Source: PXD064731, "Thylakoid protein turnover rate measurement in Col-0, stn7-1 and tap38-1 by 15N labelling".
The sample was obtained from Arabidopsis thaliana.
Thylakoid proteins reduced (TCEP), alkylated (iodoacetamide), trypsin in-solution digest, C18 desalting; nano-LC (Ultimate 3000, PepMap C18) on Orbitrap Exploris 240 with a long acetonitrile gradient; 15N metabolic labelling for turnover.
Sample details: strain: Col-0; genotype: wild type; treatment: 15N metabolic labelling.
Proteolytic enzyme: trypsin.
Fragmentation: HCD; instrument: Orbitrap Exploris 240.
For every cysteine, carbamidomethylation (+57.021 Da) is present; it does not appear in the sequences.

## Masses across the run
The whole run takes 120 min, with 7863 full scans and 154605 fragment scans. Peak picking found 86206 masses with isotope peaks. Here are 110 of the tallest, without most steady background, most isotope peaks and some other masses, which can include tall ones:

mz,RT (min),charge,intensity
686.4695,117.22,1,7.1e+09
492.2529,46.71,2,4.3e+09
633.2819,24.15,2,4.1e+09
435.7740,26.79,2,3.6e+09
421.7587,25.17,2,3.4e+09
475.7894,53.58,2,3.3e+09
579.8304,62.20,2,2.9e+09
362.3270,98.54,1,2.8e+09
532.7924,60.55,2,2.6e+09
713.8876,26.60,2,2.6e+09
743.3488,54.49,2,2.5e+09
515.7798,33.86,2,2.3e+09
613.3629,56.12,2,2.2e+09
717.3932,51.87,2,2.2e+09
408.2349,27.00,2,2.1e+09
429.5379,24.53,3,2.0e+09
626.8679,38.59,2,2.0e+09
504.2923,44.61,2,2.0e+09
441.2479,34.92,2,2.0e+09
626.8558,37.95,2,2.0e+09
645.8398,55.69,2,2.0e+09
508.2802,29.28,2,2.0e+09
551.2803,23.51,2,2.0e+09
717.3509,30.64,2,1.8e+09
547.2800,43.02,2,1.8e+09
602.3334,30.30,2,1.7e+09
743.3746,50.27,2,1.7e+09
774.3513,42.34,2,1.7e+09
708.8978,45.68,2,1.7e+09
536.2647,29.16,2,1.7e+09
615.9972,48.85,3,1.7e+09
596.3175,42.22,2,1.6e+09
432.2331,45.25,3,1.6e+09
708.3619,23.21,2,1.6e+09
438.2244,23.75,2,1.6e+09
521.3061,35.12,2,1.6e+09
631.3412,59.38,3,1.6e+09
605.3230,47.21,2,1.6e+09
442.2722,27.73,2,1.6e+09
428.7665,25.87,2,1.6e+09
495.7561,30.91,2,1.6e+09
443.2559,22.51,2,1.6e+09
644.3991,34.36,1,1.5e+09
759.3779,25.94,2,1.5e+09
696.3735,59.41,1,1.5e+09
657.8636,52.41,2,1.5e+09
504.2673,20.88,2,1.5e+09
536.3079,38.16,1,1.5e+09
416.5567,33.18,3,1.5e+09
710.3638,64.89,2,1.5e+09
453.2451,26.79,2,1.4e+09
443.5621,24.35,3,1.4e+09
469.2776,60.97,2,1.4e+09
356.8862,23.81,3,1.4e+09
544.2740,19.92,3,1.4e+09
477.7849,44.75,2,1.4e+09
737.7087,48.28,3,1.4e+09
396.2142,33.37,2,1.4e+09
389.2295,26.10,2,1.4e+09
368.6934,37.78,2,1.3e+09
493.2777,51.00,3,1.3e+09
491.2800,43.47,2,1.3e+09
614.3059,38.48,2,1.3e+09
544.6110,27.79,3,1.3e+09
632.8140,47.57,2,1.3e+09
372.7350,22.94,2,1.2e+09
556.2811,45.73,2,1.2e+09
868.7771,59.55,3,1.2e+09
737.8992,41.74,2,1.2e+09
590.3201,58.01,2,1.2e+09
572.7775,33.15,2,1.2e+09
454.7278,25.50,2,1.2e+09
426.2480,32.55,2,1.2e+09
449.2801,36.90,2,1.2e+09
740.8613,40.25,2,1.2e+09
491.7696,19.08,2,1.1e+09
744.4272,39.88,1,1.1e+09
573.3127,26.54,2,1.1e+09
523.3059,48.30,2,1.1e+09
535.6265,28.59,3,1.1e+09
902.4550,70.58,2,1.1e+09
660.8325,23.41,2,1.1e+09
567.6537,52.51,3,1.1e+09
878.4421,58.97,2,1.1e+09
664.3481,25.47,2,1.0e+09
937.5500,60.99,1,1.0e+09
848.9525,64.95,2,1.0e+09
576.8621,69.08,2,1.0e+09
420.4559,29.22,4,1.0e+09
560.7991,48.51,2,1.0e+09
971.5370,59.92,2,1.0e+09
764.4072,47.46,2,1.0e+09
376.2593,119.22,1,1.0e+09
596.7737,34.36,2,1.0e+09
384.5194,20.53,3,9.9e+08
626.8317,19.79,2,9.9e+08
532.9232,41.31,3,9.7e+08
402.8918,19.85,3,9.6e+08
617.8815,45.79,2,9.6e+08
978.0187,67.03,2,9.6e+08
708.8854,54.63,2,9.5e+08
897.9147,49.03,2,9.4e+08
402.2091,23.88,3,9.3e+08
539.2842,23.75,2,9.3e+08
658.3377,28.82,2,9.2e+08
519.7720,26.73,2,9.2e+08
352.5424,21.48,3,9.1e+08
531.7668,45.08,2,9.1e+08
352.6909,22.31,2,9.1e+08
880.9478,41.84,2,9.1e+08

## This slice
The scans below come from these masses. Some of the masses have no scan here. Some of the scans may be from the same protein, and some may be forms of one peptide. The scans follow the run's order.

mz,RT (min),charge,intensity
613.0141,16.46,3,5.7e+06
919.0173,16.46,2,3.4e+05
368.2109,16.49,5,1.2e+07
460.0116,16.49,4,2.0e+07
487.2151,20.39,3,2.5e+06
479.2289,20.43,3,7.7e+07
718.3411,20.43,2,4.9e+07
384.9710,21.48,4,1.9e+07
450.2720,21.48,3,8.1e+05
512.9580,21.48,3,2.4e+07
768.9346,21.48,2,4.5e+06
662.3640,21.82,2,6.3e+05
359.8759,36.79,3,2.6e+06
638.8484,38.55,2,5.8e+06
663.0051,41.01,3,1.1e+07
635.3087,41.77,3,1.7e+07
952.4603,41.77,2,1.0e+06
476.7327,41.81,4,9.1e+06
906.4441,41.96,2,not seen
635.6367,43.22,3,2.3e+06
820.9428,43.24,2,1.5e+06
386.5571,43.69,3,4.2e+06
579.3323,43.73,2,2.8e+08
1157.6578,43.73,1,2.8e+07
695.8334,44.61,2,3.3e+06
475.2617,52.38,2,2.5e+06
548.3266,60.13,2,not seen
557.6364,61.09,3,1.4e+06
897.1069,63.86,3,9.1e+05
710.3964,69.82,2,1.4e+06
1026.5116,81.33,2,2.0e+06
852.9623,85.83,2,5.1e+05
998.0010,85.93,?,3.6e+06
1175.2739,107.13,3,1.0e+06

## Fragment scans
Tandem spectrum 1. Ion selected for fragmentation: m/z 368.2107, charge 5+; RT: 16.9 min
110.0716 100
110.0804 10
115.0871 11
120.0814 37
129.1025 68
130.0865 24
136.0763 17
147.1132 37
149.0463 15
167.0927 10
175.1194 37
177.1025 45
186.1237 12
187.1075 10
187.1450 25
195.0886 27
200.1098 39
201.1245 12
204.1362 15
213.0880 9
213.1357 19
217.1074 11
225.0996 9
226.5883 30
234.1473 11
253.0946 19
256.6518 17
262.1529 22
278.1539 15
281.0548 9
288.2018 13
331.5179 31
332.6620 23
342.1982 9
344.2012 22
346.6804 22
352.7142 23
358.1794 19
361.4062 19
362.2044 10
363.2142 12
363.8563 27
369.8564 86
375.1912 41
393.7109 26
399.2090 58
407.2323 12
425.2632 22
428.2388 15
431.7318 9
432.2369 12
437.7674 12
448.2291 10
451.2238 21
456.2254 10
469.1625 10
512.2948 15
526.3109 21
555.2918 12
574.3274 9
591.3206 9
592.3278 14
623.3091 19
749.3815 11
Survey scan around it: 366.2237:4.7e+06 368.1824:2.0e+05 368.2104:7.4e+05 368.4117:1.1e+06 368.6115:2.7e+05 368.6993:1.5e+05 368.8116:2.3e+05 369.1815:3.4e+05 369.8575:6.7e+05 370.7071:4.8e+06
Identified fragments:
* 110.07 = imm. H
* 129.10 = b2++
* 375.19 = y7++
* 147.11 = y1
* 130.09 = y1-NH3
* 352.71 = b6++
* 344.20 = b6-NH3++
* 346.68 = y6++
* 278.15 = y5++
* 204.14 = y2
* 186.12 = y2-H2O
* 363.21 = internal KPH
* 555.29 = y5
* 437.77 = b8++
* 749.38 = y7
* 456.23 = y4
* 187.11 = y2-NH3
* 431.73 = y8++
Candidate: KKPHVNIGTIGHVDHGK
ID confidence: firm, 99%

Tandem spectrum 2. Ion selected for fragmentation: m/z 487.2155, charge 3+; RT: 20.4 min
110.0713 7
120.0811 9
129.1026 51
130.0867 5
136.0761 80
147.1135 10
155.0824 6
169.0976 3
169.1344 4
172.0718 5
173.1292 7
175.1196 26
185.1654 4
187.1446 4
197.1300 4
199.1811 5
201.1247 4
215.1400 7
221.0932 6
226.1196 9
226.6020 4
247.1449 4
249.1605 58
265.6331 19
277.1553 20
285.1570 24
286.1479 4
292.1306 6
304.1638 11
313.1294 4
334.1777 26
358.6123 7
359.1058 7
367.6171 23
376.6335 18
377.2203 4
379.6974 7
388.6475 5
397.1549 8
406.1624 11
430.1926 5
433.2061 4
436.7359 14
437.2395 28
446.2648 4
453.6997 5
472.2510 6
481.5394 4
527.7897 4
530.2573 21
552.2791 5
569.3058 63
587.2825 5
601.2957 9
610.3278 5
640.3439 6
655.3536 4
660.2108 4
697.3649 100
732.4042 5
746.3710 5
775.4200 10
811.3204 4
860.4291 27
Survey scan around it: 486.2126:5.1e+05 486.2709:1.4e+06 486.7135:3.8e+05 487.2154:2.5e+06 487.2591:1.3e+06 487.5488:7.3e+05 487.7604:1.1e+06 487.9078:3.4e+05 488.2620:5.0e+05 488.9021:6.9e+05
Identified fragments:
* 136.08 = imm. Y
* 175.12 = y1
* 530.26 = y4
* 265.63 = y4++
* 304.16 = y2
* 406.16 = y7++
* 601.30 = y5
* 397.15 = y7-H2O++
* 453.70 = y8-H2O++
* 481.54 = precursor-NH3+++
* 811.32 = y7
* 433.21 = y3
Candidate: KYDEIDAAPEER + an aluminium ion in place of three protons (+23.958 Da) (site open)
ID confidence: good, 90%

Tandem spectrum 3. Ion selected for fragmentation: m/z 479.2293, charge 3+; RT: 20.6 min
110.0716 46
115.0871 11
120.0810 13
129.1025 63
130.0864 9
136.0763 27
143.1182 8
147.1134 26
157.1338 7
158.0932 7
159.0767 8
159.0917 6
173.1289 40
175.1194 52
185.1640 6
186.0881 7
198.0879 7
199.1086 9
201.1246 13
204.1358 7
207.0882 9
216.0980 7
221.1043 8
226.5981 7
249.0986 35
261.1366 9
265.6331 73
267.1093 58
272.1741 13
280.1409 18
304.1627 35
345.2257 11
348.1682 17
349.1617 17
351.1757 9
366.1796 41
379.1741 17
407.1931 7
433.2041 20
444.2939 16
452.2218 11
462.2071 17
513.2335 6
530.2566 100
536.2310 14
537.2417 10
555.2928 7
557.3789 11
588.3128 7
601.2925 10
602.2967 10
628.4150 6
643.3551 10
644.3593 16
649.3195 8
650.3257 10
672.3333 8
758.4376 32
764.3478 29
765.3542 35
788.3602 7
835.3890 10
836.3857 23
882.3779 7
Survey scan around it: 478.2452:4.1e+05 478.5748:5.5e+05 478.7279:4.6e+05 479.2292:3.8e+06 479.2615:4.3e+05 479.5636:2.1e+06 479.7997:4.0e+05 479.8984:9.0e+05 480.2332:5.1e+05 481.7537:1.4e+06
Against scan 2, the neutral mass is about 23.96 Da lighter. Shared peaks include that scan's y1, y2, y3, y4, y4++ and y5.
Identified fragments:
* 530.26 = y4
* 265.63 = y4++
* 175.12 = y1
* 304.16 = y2
* 764.35 = b6
* 136.08 = imm. Y
* 433.20 = y3
* 536.23 = b4
* 835.39 = b7
* 601.29 = y5
* 649.32 = b5
* 672.33 = y6
* 407.19 = b3
* 158.09 = y1-NH3
* 513.23 = y4-NH3
Candidate: KYDEIDAAPEER
ID confidence: firm, 99%

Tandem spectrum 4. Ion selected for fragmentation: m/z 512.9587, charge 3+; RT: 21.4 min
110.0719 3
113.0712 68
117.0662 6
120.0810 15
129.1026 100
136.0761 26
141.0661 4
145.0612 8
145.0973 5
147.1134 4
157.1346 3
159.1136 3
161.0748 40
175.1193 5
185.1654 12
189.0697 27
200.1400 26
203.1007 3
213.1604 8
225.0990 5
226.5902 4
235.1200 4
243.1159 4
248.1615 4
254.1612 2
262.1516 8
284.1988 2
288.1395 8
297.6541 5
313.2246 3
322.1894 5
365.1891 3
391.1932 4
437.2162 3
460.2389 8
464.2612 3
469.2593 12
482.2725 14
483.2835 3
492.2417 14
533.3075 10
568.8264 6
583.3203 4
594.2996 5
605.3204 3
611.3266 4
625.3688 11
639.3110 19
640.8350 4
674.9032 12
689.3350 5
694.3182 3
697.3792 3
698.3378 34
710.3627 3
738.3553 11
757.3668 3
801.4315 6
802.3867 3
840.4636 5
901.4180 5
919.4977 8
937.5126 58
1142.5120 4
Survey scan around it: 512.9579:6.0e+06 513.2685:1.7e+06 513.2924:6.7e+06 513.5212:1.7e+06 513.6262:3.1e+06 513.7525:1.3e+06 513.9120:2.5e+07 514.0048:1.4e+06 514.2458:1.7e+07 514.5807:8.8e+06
Identified fragments:
* 129.10 = y1-H2O
* 937.51 = y9
* 161.07 = a2
* 189.07 = b2
* 482.27 = y4
* 469.26 = y9++
* 674.90 = y13++
* 625.37 = y12++
* 533.31 = y10++
* 919.50 = y9-H2O
* 288.14 = b3
* 568.83 = y11++
* 840.46 = y8
* 248.16 = y2
* 583.32 = y5
* 147.11 = y1
* 110.07 = imm. H
* 313.22 = internal LAK
* 437.22 = internal TPHT
* 464.26 = y4-H2O
* 284.20 = internal VLA
Candidate: GMVLAKPGSITPHTK
ID confidence: firm, 99%

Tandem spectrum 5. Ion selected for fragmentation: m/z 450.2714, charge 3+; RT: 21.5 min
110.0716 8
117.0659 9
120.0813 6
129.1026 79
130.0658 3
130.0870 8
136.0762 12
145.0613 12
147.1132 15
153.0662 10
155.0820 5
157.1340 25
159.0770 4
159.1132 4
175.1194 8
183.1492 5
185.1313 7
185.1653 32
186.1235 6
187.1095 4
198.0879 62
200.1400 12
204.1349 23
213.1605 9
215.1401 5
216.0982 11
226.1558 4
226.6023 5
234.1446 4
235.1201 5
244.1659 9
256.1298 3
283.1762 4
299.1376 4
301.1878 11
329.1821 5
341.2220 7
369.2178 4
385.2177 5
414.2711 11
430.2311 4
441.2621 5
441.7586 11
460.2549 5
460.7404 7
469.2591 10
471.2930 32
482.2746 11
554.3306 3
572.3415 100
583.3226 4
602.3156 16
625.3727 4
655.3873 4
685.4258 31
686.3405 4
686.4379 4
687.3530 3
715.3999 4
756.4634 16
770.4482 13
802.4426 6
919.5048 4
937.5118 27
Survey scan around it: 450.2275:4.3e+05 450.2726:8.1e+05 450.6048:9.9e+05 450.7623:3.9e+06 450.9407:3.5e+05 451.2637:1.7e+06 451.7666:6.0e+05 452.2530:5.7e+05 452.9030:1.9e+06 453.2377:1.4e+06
Relative to scan 4, the neutral mass is about 188.06 Da lighter. The two peak together, so the shorter may have broken off the longer in the ion source. Recurring here: scan 4's y1, y4, y5, y9, y9++ and y12++.
Identified fragments:
* 129.10 = y1-H2O
* 185.17 = a2
* 937.51 = y9
* 147.11 = y1
* 482.27 = y4
* 469.26 = y9++
* 213.16 = b2
* 130.09 = y1-NH3
* 110.07 = imm. H
* 460.74 = y9-NH3++
* 385.22 = y3
* 460.25 = y9-H2O++
* 625.37 = y12++
* 583.32 = y5
* 919.50 = y9-H2O
Candidate: VLAKPGSITPHTK
ID confidence: firm, 99%

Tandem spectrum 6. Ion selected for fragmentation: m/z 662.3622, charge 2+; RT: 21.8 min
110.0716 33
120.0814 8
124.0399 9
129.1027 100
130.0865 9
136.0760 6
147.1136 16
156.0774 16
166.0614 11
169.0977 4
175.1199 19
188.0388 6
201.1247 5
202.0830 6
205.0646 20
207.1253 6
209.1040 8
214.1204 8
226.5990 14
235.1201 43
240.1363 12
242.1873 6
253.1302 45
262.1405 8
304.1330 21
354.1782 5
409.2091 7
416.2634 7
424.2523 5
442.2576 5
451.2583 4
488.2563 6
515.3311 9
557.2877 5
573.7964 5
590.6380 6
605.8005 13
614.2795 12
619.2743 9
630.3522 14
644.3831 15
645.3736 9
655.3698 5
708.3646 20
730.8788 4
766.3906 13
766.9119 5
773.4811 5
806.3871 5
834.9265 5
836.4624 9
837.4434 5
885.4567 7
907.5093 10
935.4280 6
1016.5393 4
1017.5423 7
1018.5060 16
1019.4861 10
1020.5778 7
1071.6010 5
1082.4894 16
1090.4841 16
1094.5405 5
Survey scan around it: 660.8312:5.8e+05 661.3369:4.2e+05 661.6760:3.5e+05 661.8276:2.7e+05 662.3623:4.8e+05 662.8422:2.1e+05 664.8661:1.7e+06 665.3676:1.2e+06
Identified fragments:
* 253.13 = y2
* 235.12 = y2-H2O
* 110.07 = imm. H
* 304.13 = b3
* 708.36 = y7
* 205.06 = b2
* 156.08 = y1
* 240.14 = b3-CH4SO
* 907.51 = y9
* 836.46 = y8
* 1020.58 = y10
* 488.26 = b5
* 1071.60 = b11
* 354.18 = y3
Candidate: GM(ox)VLAKPGSITPH
ID confidence: firm, 99%

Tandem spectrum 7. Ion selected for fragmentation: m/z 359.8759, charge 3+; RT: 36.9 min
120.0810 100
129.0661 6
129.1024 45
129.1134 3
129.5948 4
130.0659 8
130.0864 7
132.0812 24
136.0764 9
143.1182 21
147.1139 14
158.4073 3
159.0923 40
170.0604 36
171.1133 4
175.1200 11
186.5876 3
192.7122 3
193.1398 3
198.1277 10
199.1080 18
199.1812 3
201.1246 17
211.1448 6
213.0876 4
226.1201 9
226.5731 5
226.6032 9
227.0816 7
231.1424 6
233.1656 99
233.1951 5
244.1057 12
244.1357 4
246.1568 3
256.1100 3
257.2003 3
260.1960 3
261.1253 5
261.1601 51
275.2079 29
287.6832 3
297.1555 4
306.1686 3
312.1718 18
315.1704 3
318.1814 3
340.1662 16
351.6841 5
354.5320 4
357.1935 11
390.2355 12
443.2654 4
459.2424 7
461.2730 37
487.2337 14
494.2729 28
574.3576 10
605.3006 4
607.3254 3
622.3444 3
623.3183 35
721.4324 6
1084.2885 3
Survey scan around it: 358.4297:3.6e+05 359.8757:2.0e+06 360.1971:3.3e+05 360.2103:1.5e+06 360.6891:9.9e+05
Identified fragments:
* 120.08 = imm. F
* 129.10 = y1-H2O
* 159.09 = imm. W
* 461.27 = y4
* 275.21 = y2
* 147.11 = y1
* 244.11 = b2
* 390.24 = y3
* 357.19 = b3
* 574.36 = y5
* 130.09 = y1-NH3
* 721.43 = y6
* 231.14 = y4++
* 129.59 = y2-NH3++
* 443.27 = y4-H2O
* 318.18 = internal GLF
* 257.20 = y2-H2O
* 287.68 = y5++
Candidate: WGLFIADKK
ID confidence: firm, 99%

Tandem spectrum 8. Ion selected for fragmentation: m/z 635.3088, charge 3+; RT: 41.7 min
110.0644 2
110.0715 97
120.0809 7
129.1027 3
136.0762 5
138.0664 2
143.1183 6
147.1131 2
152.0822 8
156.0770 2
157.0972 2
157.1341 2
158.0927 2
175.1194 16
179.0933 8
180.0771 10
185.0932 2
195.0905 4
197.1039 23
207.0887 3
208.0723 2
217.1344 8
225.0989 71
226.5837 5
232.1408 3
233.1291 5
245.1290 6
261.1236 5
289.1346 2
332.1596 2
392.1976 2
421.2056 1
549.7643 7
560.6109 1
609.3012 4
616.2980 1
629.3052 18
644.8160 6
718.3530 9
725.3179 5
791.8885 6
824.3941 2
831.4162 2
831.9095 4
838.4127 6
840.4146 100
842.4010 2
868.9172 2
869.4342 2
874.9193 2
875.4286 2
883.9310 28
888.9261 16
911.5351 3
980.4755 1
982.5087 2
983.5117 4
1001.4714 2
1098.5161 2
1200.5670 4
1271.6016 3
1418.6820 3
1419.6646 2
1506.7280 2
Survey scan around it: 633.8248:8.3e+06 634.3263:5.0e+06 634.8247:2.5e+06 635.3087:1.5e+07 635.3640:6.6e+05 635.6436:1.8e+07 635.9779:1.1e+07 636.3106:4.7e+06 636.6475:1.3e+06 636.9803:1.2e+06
Identified fragments:
* 840.41 = y13++
* 110.07 = imm. H
* 225.10 = b2
* 883.93 = y14++
* 197.10 = a2
* 629.31 = precursor-H2O+++
* 175.12 = y1
* 718.35 = b12++
* 217.13 = internal PF-CO
* 120.08 = imm. F
* 791.89 = y12++
* 245.13 = internal PF
* 644.82 = b11++
* 136.08 = imm. Y
* 609.30 = y9++
* 1200.57 = y9-NH3
* 831.91 = y13-NH3++
* 1271.60 = b11-NH3
* 207.09 = b2-H2O
* 1418.68 = b12-NH3
* 392.20 = internal PFF
* 875.43 = y14-H2O++ isotope
* 185.09 = internal SP
* 289.13 = y2-NH3
* 158.09 = y1-NH3
* 874.92 = y14-H2O++
* 157.10 = internal SP-CO
* 332.16 = internal SPF
* 560.61 = y13+++
* 980.48 = y7-NH3
* 421.21 = y6++
Candidate: HSPFFAGYRPQFYMR
ID confidence: firm, 99%

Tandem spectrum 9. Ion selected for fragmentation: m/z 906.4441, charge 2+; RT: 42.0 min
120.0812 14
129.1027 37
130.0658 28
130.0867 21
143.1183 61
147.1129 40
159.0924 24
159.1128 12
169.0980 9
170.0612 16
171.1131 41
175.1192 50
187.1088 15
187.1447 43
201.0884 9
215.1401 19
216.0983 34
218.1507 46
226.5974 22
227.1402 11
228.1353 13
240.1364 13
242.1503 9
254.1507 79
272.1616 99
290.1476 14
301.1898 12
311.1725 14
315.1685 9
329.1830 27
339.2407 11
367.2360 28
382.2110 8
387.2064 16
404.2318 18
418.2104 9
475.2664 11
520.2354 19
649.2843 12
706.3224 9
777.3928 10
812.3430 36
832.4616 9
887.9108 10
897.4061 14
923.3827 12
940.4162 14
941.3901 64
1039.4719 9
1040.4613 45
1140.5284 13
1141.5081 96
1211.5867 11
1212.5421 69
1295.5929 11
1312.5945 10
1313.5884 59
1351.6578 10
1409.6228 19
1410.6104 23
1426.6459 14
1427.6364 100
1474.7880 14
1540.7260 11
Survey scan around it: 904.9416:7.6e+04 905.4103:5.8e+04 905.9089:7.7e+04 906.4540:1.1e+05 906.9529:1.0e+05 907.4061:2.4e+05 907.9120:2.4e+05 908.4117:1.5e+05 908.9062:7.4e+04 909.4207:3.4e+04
Identified fragments:
* 1427.64 = y12
* 272.16 = b3
* 1141.51 = y9
* 254.15 = b3-H2O
* 1212.54 = y10
* 941.39 = y7
* 143.12 = a2
* 1313.59 = y11
* 175.12 = y1
* 1040.46 = y8
* 187.14 = internal IT-CO
* 171.11 = b2
* 812.34 = y6
* 216.10 = internal NT
* 367.24 = b4-H2O
* 329.18 = internal TIN
* 1410.61 = y12-NH3
* 215.14 = internal IT
* 520.24 = y4
* 1409.62 = y12-H2O
* 311.17 = internal TIN-H2O
* 290.15 = y2
* 228.14 = internal IN
* 923.38 = y7-H2O
* 649.28 = y5
* 1295.59 = y11-H2O
* 1540.73 = y13
Candidate: GITINTATVEYETEN(deam)R
ID confidence: firm, 99%

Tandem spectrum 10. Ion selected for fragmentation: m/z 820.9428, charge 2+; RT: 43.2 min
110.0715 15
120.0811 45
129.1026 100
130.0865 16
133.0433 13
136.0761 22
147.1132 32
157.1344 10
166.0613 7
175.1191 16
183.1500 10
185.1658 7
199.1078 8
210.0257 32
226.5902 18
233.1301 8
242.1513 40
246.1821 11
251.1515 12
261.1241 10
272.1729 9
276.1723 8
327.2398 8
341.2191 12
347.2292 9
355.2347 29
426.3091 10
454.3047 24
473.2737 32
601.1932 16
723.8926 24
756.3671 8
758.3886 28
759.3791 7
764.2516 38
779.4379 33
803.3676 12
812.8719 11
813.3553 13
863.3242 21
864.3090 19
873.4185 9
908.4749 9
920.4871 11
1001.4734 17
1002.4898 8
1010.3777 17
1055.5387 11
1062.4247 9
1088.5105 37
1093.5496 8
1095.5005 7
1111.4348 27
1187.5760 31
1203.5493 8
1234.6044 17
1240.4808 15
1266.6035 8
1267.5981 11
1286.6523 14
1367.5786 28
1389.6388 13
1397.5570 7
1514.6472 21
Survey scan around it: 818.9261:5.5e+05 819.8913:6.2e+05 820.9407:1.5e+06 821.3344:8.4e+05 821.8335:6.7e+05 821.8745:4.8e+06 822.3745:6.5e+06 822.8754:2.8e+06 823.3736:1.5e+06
Identified fragments:
* 129.10 = y1-H2O
* 242.15 = b3
* 1088.51 = y11
* 147.11 = y1
* 473.27 = y4
* 1187.58 = y12
* 355.23 = b4
* 758.39 = y7
* 454.30 = b5
* 1001.47 = y10
* 130.09 = y1-NH3
* 1286.65 = y13
* 426.31 = a5
* 873.42 = y8
* 327.24 = a4
Candidate: GAILVVSGADGPMPQTK
ID confidence: firm, 99%

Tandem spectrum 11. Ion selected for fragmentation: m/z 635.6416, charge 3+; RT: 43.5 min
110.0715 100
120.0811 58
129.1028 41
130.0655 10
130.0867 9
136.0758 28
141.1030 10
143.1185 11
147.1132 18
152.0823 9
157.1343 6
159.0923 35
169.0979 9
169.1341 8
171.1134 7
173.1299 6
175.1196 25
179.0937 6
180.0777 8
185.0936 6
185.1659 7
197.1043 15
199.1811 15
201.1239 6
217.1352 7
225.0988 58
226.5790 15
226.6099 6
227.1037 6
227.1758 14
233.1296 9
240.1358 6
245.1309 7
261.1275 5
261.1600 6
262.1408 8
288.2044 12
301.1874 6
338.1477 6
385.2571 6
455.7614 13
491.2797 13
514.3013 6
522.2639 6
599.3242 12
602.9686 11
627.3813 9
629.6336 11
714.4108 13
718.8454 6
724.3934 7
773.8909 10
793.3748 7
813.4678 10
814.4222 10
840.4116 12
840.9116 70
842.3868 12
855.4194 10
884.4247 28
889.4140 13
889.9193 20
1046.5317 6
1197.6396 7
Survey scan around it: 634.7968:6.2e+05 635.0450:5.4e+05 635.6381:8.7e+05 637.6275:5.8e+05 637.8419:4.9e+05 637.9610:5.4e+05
Identified fragments:
* 110.07 = imm. H
* 840.91 = y13++
* 225.10 = b2
* 120.08 = imm. F
* 136.08 = imm. Y
* 884.42 = y14++
* 175.12 = y1
* 197.10 = a2
* 889.41 = b8-H2O
* 842.39 = y6
* 629.63 = precursor-H2O+++
* 217.14 = internal PF-CO
* 245.13 = internal PF
* 227.10 = internal PQ(deam)
* 718.85 = b12++
* 185.09 = internal SP
Candidate: HSPFFAGYRPQ(deam)FYMR
ID confidence: tentative, 50%

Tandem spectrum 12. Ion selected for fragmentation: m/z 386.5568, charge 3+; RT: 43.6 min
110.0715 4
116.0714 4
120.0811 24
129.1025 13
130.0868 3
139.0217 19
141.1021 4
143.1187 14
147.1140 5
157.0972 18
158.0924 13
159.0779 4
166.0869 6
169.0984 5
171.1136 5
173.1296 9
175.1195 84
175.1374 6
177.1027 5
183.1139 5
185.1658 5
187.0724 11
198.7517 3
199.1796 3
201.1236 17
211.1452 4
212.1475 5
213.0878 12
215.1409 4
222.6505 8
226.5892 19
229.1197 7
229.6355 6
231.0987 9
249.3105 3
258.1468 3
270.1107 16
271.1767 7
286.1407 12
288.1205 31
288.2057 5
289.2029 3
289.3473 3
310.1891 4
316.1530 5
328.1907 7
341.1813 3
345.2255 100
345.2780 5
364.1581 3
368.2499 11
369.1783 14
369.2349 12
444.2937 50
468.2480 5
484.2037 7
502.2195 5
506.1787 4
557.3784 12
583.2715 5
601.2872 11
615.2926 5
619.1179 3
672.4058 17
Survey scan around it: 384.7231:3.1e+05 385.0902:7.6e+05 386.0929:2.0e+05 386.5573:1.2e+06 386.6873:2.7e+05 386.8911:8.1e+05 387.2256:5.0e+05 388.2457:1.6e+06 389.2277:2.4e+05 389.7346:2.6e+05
Identified fragments:
* 345.23 = y3
* 175.12 = y1
* 444.29 = y4
* 288.12 = internal GET
* 157.10 = b2
* 672.41 = y6
* 201.12 = internal TV
* 270.11 = internal GET-H2O
* 369.18 = b4-H2O
* 143.12 = internal GL-CO
* 158.09 = y1-NH3
* 129.10 = a2
* 557.38 = y5
* 213.09 = internal ET-H2O
* 286.14 = b3
* 601.29 = b6
* 187.07 = internal GE
* 231.10 = internal ET
* 173.13 = internal TV-CO
* 222.65 = y4++
* 328.19 = y6-NH3++
* 229.12 = internal DL
* 271.18 = y2-NH3
* 468.25 = b5-H2O
* 583.27 = b6-H2O
* 171.11 = internal GL
* 288.21 = y2
* 316.15 = internal TVD
* 183.11 = internal TV-H2O
* 159.08 = internal GE-CO
* 258.15 = a3
Candidate: VGETVDLVGLR
ID confidence: firm, 99%

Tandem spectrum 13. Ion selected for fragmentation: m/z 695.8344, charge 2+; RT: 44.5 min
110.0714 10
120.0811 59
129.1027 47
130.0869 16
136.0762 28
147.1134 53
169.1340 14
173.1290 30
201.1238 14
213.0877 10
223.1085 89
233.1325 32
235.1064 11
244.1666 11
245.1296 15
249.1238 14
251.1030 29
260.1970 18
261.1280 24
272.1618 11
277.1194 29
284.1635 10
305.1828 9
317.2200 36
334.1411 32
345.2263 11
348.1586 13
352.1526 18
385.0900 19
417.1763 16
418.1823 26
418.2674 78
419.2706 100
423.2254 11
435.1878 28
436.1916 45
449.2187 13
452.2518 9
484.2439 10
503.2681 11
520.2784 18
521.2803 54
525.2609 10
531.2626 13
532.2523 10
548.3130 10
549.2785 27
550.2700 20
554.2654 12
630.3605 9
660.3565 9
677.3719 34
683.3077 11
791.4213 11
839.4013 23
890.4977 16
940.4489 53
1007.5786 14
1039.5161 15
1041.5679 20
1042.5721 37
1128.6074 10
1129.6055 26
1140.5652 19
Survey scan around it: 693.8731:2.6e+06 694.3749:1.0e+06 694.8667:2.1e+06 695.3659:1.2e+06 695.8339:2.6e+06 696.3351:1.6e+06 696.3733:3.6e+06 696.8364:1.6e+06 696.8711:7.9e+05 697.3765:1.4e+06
Identified fragments:
* 223.11 = a2
* 120.08 = imm. F
* 147.11 = y1
* 940.45 = y8
* 129.10 = y1-H2O
* 334.14 = b3-H2O
* 251.10 = b2
* 136.08 = imm. Y
* 839.40 = y7
* 1140.57 = y10
* 352.15 = b3
* 130.09 = y1-NH3
* 1039.52 = y9
* 554.27 = y4
* 423.23 = y3
* 683.31 = y5
Candidate: SYTVTGVEMFQ(deam)K
ID confidence: firm, 98%

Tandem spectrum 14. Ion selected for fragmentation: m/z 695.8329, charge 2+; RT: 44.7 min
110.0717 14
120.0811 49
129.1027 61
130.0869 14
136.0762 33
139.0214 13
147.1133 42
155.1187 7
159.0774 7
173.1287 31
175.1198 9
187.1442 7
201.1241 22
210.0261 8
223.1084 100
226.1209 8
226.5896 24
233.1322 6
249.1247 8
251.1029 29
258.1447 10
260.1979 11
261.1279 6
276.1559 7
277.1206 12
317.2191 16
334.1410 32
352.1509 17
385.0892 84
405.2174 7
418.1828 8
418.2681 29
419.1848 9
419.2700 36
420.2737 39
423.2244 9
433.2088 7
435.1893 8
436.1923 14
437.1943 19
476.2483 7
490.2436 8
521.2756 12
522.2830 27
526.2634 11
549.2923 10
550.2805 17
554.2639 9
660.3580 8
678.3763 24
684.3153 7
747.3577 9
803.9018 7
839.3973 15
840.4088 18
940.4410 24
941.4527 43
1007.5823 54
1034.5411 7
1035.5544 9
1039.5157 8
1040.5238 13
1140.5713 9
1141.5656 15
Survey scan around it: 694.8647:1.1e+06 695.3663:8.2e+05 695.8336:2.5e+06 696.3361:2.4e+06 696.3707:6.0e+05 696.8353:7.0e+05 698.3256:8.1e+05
Same precursor as scan 13 and at about the same time. The peaks in common include scan 13's b3, y1, y3, y4, y7, y8, y9 and y10.
Identified fragments:
* 223.11 = a2
* 129.10 = y1-H2O
* 120.08 = imm. F
* 147.11 = y1
* 136.08 = imm. Y
* 334.14 = b3-H2O
* 251.10 = b2
* 940.44 = y8
* 352.15 = b3
* 839.40 = y7
* 130.09 = y1-NH3
* 258.14 = y2-H2O
* 1140.57 = y10
* 423.22 = y3
* 554.26 = y4
* 1039.52 = y9
* 276.16 = y2
* 433.21 = b4-H2O
Candidate: SYTVTGVEMFQ(deam)K
ID confidence: firm, 99%

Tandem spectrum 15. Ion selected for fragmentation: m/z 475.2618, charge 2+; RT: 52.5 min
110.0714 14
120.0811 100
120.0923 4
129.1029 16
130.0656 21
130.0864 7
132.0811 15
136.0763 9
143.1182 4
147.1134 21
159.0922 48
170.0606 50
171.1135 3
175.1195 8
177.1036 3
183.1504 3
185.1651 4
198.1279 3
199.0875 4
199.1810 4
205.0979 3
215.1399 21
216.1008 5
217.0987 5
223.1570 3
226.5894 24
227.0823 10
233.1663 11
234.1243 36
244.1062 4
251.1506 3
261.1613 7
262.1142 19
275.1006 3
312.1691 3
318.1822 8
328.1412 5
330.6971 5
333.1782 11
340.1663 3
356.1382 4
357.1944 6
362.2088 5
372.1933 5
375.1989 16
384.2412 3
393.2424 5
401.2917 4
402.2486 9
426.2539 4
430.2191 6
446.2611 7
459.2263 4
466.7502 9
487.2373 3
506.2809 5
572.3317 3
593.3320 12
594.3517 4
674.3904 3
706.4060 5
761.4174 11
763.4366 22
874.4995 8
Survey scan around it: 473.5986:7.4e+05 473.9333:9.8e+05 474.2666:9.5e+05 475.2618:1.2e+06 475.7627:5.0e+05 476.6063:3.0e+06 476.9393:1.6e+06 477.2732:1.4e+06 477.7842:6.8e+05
Against scan 7, the neutral mass is about 128.10 Da lighter. The peaks in common include that scan's b2, b3 and y1. Moved by the same mass: scan 7's y4 to 333.18 (y3 here), y5 to 446.26 (y4 here), y6 to 593.33 (y5 here).
Identified fragments:
* 120.08 = imm. F
* 159.09 = imm. W
* 763.44 = y7
* 147.11 = y1
* 129.10 = y1-H2O
* 593.33 = y5
* 333.18 = y3
* 466.75 = precursor-NH3++
* 318.18 = internal GLF
* 130.09 = y1-NH3
* 446.26 = y4
* 357.19 = b3
* 706.41 = y6
* 244.11 = b2
Candidate: WGLFIADK
ID confidence: firm, 99%

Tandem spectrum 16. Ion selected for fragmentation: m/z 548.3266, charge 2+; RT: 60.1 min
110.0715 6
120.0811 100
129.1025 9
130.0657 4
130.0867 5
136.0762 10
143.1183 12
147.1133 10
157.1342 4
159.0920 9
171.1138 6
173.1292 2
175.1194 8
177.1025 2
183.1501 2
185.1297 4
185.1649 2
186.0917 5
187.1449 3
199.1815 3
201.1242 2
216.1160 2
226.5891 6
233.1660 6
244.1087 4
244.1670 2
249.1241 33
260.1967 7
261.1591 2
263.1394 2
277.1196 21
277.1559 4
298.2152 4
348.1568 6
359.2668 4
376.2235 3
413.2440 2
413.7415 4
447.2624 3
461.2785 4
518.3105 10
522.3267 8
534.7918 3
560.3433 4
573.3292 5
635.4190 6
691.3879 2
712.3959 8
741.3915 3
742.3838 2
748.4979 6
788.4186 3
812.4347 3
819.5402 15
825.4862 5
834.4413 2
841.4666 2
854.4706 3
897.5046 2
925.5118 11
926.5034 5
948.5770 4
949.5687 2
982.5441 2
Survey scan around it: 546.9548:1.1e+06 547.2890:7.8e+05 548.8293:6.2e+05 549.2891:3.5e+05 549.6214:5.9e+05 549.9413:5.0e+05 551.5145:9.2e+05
Identified fragments:
* 120.08 = imm. F
* 249.12 = a2
* 277.12 = b2
* 819.54 = y7
* 147.11 = y1
* 136.08 = imm. Y
* 129.10 = y1-H2O
* 522.33 = y4
* 260.20 = y2
* 635.42 = y5
* 348.16 = b3
* 748.50 = y6
* 130.09 = y1-NH3
* 157.13 = internal AI-CO
* 359.27 = y3
* 298.22 = internal AII
* 277.16 = internal IY
* 948.58 = y8
* 185.13 = internal AI
* 461.28 = internal AIIY
* 376.22 = internal IYV
* 263.14 = internal YV
Candidate: FEAIIYVLK
ID confidence: firm, 99%

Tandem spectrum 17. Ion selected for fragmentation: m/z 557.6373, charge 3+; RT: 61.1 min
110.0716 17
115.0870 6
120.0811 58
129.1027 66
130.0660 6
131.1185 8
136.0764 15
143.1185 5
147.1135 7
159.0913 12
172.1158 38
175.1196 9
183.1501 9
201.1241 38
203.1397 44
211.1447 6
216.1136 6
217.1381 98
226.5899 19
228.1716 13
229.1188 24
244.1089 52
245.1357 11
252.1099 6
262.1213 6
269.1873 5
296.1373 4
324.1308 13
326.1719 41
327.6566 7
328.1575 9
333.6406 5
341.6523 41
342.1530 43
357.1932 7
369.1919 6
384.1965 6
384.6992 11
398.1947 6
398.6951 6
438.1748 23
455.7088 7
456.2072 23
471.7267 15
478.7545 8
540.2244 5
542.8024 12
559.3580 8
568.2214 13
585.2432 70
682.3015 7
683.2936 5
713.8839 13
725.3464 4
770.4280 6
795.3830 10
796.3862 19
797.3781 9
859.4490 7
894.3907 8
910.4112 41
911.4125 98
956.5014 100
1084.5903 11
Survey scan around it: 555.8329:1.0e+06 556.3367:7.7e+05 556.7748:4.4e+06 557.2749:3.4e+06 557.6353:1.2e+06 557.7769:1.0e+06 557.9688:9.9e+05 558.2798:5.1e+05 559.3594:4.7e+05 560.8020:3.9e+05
Identified fragments:
* 956.50 = y8
* 217.14 = a2
* 120.08 = imm. F
* 136.08 = imm. Y
* 713.88 = y12++
* 159.09 = imm. W
* 542.80 = y9++
* 1084.59 = y9
* 245.14 = b2
* 175.12 = y1
* 478.75 = y8++
* 859.45 = y7
* 357.19 = internal IGW
* 770.43 = y13++
Candidate: MIGWVKPGGYIFFR
ID confidence: good, 90%

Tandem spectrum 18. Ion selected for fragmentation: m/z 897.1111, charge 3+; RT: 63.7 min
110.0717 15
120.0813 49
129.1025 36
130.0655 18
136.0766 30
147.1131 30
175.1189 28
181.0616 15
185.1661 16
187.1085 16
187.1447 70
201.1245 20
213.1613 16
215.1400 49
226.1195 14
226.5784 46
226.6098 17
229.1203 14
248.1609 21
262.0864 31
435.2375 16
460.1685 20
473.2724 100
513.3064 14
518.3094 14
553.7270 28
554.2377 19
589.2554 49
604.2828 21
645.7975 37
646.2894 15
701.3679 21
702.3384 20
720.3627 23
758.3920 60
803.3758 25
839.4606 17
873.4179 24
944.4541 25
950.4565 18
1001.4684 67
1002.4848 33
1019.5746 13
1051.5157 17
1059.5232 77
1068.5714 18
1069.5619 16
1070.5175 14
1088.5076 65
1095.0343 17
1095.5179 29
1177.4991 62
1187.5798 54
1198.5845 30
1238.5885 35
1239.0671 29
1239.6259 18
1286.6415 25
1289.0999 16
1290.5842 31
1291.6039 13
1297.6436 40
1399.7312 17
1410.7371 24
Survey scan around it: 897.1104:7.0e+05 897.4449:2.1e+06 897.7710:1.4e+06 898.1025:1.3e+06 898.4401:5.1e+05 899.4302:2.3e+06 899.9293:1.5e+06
Compared with scan 10, this peptide measures about 1048.44 Da heavier. Shared peaks include scan 10's y1, y4, y7, y8, y10, y11, y12 and y13. Moved by the same mass: scan 10's b3 to 1290.58 (b13 here).
Identified fragments:
* 473.27 = y4
* 1001.47 = y10
* 1088.51 = y11
* 1177.50 = b12
* 758.39 = y7
* 1187.58 = y12
* 129.10 = y1-H2O
* 1290.58 = b13
* 262.09 = b2
* 147.11 = y1
* 803.38 = b8
* 944.45 = y9
* 1286.64 = y13
* 873.42 = y8
* 248.16 = y2
* 604.28 = b6
* 701.37 = y6
* 1399.73 = y14
* 1070.52 = y22-NH3++
Candidate: NM(ox)ITGAAQMDGAILVVSGADGPMPQTK
ID confidence: firm, 99%
Likely also present: ITGDDAPGETWHIVFTTEGEVPYR (3+), giving y1 175.12, b2 215.14, y3 435.24, y8 950.46, y9 1051.52, y10 1198.58, y11 1297.64, y12 1410.74

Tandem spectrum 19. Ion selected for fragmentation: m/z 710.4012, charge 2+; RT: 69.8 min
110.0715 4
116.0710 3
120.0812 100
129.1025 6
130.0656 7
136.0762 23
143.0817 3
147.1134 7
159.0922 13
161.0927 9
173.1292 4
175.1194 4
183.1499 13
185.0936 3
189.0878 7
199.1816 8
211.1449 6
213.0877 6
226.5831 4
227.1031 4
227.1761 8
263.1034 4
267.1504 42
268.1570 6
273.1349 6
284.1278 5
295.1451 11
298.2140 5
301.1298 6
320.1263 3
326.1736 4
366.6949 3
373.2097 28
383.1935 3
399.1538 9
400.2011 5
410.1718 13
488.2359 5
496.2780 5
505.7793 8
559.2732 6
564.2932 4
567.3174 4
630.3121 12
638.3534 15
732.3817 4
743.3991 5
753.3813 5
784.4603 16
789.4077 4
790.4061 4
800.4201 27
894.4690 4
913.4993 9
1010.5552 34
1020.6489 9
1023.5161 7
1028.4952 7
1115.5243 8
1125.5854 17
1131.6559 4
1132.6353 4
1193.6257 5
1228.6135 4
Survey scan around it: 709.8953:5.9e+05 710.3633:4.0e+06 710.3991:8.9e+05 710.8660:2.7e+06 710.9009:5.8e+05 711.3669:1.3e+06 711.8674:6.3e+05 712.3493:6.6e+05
Identified fragments:
* 120.08 = imm. F
* 199.18 = a2
* 227.18 = b2
* 1023.52 = y9
* 1193.63 = y11
* 298.21 = b3
* 894.47 = y8
* 175.12 = y1
Candidate: LLAVEDVFSITGR
ID confidence: tentative, 45%

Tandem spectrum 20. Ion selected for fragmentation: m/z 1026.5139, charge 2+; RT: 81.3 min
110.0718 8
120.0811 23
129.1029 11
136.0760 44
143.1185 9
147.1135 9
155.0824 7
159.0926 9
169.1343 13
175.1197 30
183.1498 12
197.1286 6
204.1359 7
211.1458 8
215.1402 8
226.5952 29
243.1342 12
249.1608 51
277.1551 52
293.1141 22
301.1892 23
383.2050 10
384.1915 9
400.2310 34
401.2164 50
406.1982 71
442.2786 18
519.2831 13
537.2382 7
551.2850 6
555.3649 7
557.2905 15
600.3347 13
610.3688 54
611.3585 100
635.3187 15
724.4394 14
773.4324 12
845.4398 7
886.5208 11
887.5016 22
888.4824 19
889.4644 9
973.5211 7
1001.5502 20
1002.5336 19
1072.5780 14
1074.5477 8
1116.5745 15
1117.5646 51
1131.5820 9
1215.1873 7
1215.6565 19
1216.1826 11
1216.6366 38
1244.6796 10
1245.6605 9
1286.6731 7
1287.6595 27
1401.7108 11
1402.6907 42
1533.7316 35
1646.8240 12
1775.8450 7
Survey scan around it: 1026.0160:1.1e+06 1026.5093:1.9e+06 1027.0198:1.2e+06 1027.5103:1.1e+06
Identified fragments:
* 611.36 = y5
* 406.20 = b3
* 277.16 = b2
* 249.16 = a2
* 1117.56 = y9
* 401.22 = y3
* 136.08 = imm. Y
* 1402.69 = y12
* 1216.64 = y10
* 1533.73 = y13
* 175.12 = y1
* 1287.66 = y11
* 887.50 = y7
* 293.11 = internal YE
* 1002.53 = y8
* 724.44 = y6
* 519.28 = b4
* 243.13 = internal EL
* 183.15 = internal IP-CO
* 1646.82 = y14
* 383.21 = y3-H2O
* 384.19 = y3-NH3
* 215.14 = internal EL-CO
* 211.15 = internal IP
* 537.24 = internal YELM
* 1775.85 = y15
Candidate: IYELMDAVDDYIPIPQ(deam)R
ID confidence: good, 95%

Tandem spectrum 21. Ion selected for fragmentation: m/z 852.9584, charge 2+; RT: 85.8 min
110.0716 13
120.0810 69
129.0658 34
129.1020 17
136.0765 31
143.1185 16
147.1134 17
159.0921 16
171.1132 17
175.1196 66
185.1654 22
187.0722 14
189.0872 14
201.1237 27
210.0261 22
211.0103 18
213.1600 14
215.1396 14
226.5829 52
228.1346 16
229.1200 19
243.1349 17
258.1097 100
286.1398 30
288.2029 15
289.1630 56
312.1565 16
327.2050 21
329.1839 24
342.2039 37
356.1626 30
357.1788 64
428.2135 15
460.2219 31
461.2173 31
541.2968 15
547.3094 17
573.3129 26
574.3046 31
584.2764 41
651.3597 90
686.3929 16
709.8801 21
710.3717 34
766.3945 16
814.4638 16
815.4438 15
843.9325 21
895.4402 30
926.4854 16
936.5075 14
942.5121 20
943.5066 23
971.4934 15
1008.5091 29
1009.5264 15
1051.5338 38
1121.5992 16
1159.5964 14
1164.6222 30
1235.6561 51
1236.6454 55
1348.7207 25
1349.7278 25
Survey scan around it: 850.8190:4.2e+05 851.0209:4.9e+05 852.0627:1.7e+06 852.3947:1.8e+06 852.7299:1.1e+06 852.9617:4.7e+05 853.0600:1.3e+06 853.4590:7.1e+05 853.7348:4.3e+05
Identified fragments:
* 258.11 = b3
* 120.08 = imm. F
* 357.18 = b4
* 1235.66 = y11
* 1051.53 = y9
* 342.20 = internal EVI
* 129.07 = b2
* 574.30 = y10-NH3++
* 1164.62 = y10
* 286.14 = internal GEV
* 329.18 = a4
* 129.10 = y1-H2O
* 147.11 = y1
* 547.31 = y5
* 541.30 = b6
* 936.51 = y8
Candidate: AGEVIALDFIESAIQ(deam)K
ID confidence: good, 95%

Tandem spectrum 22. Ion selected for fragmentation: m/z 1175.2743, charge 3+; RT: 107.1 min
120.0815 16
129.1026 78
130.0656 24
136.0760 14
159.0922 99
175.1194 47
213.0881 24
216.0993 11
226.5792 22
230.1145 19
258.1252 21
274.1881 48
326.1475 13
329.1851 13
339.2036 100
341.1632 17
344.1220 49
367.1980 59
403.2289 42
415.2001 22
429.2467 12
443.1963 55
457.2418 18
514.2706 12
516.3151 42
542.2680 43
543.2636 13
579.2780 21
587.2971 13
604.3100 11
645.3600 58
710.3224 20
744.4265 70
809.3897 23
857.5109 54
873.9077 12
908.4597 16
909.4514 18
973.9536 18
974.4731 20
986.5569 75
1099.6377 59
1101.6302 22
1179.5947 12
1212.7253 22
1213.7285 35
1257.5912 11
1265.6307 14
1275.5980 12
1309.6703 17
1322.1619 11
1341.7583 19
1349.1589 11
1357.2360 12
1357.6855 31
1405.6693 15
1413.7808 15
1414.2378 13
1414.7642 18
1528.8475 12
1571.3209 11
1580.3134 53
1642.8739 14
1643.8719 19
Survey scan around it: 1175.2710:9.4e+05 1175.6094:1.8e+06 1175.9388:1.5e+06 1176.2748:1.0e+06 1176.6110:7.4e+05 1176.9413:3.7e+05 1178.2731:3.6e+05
Identified fragments:
* 339.20 = a4
* 986.56 = y8
* 744.43 = y6
* 367.20 = b4
* 1099.64 = y9
* 645.36 = y5
* 443.20 = internal VPDM
* 857.51 = y7
* 274.19 = y2
* 175.12 = y1
* 542.27 = internal PDMVV
* 516.32 = y4
* 403.23 = y3
* 809.39 = b8
* 1212.73 = y10
* 579.28 = b6
* 710.32 = b7
* 1341.76 = y11
* 1643.87 = y14 isotope
* 120.08 = imm. F
* 908.46 = b9
* 1265.63 = b12-NH3
* 1642.87 = y14
Candidate: (pyro)-QVGVPDMVVFLNKEDQVDDAELLELVELEVR
ID confidence: firm, 99%

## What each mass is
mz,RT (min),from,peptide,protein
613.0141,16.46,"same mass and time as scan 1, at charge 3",KKPHVNIGTIGHVDHGK,TUFA
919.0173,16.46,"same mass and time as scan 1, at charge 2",KKPHVNIGTIGHVDHGK,TUFA
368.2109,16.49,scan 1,KKPHVNIGTIGHVDHGK,TUFA
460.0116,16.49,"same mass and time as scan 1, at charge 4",KKPHVNIGTIGHVDHGK,TUFA
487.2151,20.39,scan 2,"KYDEIDAAPEER and an aluminium ion in place of three protons (+23.958 Da), position not fixed by the fragments",TUFA
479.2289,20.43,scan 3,KYDEIDAAPEER,TUFA
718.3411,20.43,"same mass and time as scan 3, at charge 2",KYDEIDAAPEER,TUFA
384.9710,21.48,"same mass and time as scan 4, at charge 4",GMVLAKPGSITPHTK,TUFA
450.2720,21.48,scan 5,VLAKPGSITPHTK,TUFA
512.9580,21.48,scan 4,GMVLAKPGSITPHTK,TUFA
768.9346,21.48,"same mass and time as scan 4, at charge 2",GMVLAKPGSITPHTK,TUFA
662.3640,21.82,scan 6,GM(ox)VLAKPGSITPH,TUFA
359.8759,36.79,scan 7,WGLFIADKK,NMT2
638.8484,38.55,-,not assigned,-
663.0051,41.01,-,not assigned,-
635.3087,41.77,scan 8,HSPFFAGYRPQFYMR,TUFA
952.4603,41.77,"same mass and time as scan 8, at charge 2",HSPFFAGYRPQFYMR,TUFA
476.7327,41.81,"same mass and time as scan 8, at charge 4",HSPFFAGYRPQFYMR,TUFA
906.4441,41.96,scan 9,GITINTATVEYETEN(deam)R,TUFA
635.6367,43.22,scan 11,HSPFFAGYRPQ(deam)FYMR (only a guess),"TUFA, if the peptide is right"
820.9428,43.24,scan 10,GAILVVSGADGPMPQTK,TUFA
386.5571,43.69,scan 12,VGETVDLVGLR,TUFA
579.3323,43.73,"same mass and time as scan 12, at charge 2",VGETVDLVGLR,TUFA
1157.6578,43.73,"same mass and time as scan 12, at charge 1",VGETVDLVGLR,TUFA
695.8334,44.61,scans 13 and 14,SYTVTGVEMFQ(deam)K,TUFA
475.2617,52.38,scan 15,WGLFIADK,NMT2
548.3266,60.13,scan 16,FEAIIYVLK,TUFA
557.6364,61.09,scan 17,MIGWVKPGGYIFFR,NMT2
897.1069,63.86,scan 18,NM(ox)ITGAAQMDGAILVVSGADGPMPQTK,TUFA
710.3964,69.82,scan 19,LLAVEDVFSITGR (only a guess),"TUFA, if the peptide is right"
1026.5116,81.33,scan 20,IYELMDAVDDYIPIPQ(deam)R,TUFA
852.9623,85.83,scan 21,AGEVIALDFIESAIQ(deam)K,NMT2
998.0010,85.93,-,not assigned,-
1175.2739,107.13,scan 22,(pyro)-QVGVPDMVVFLNKEDQVDDAELLELVELEVR,TUFA

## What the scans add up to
- Scans 1, 2, 3, 4, 5, 6, 8, 9, 10, 12, 13, 14, 16, 18, 20 and 22: 14 peptides of Elongation factor Tu, chloroplastic (TUFA, P17745). These scans cover residues 76-92, 113-124, 127-142, 158-184, 192-222, 266-282, 316-326, 330-341, 367-390 and 397-411 of its 476 residues. Scans 11 and 19 may belong here too.
- Scans 7, 15, 17 and 21: 4 peptides of Phosphoethanolamine N-methyltransferase 2 (NMT2, Q944H0). These scans cover residues 75-90, 144-157 and 483-491 of its 491 residues.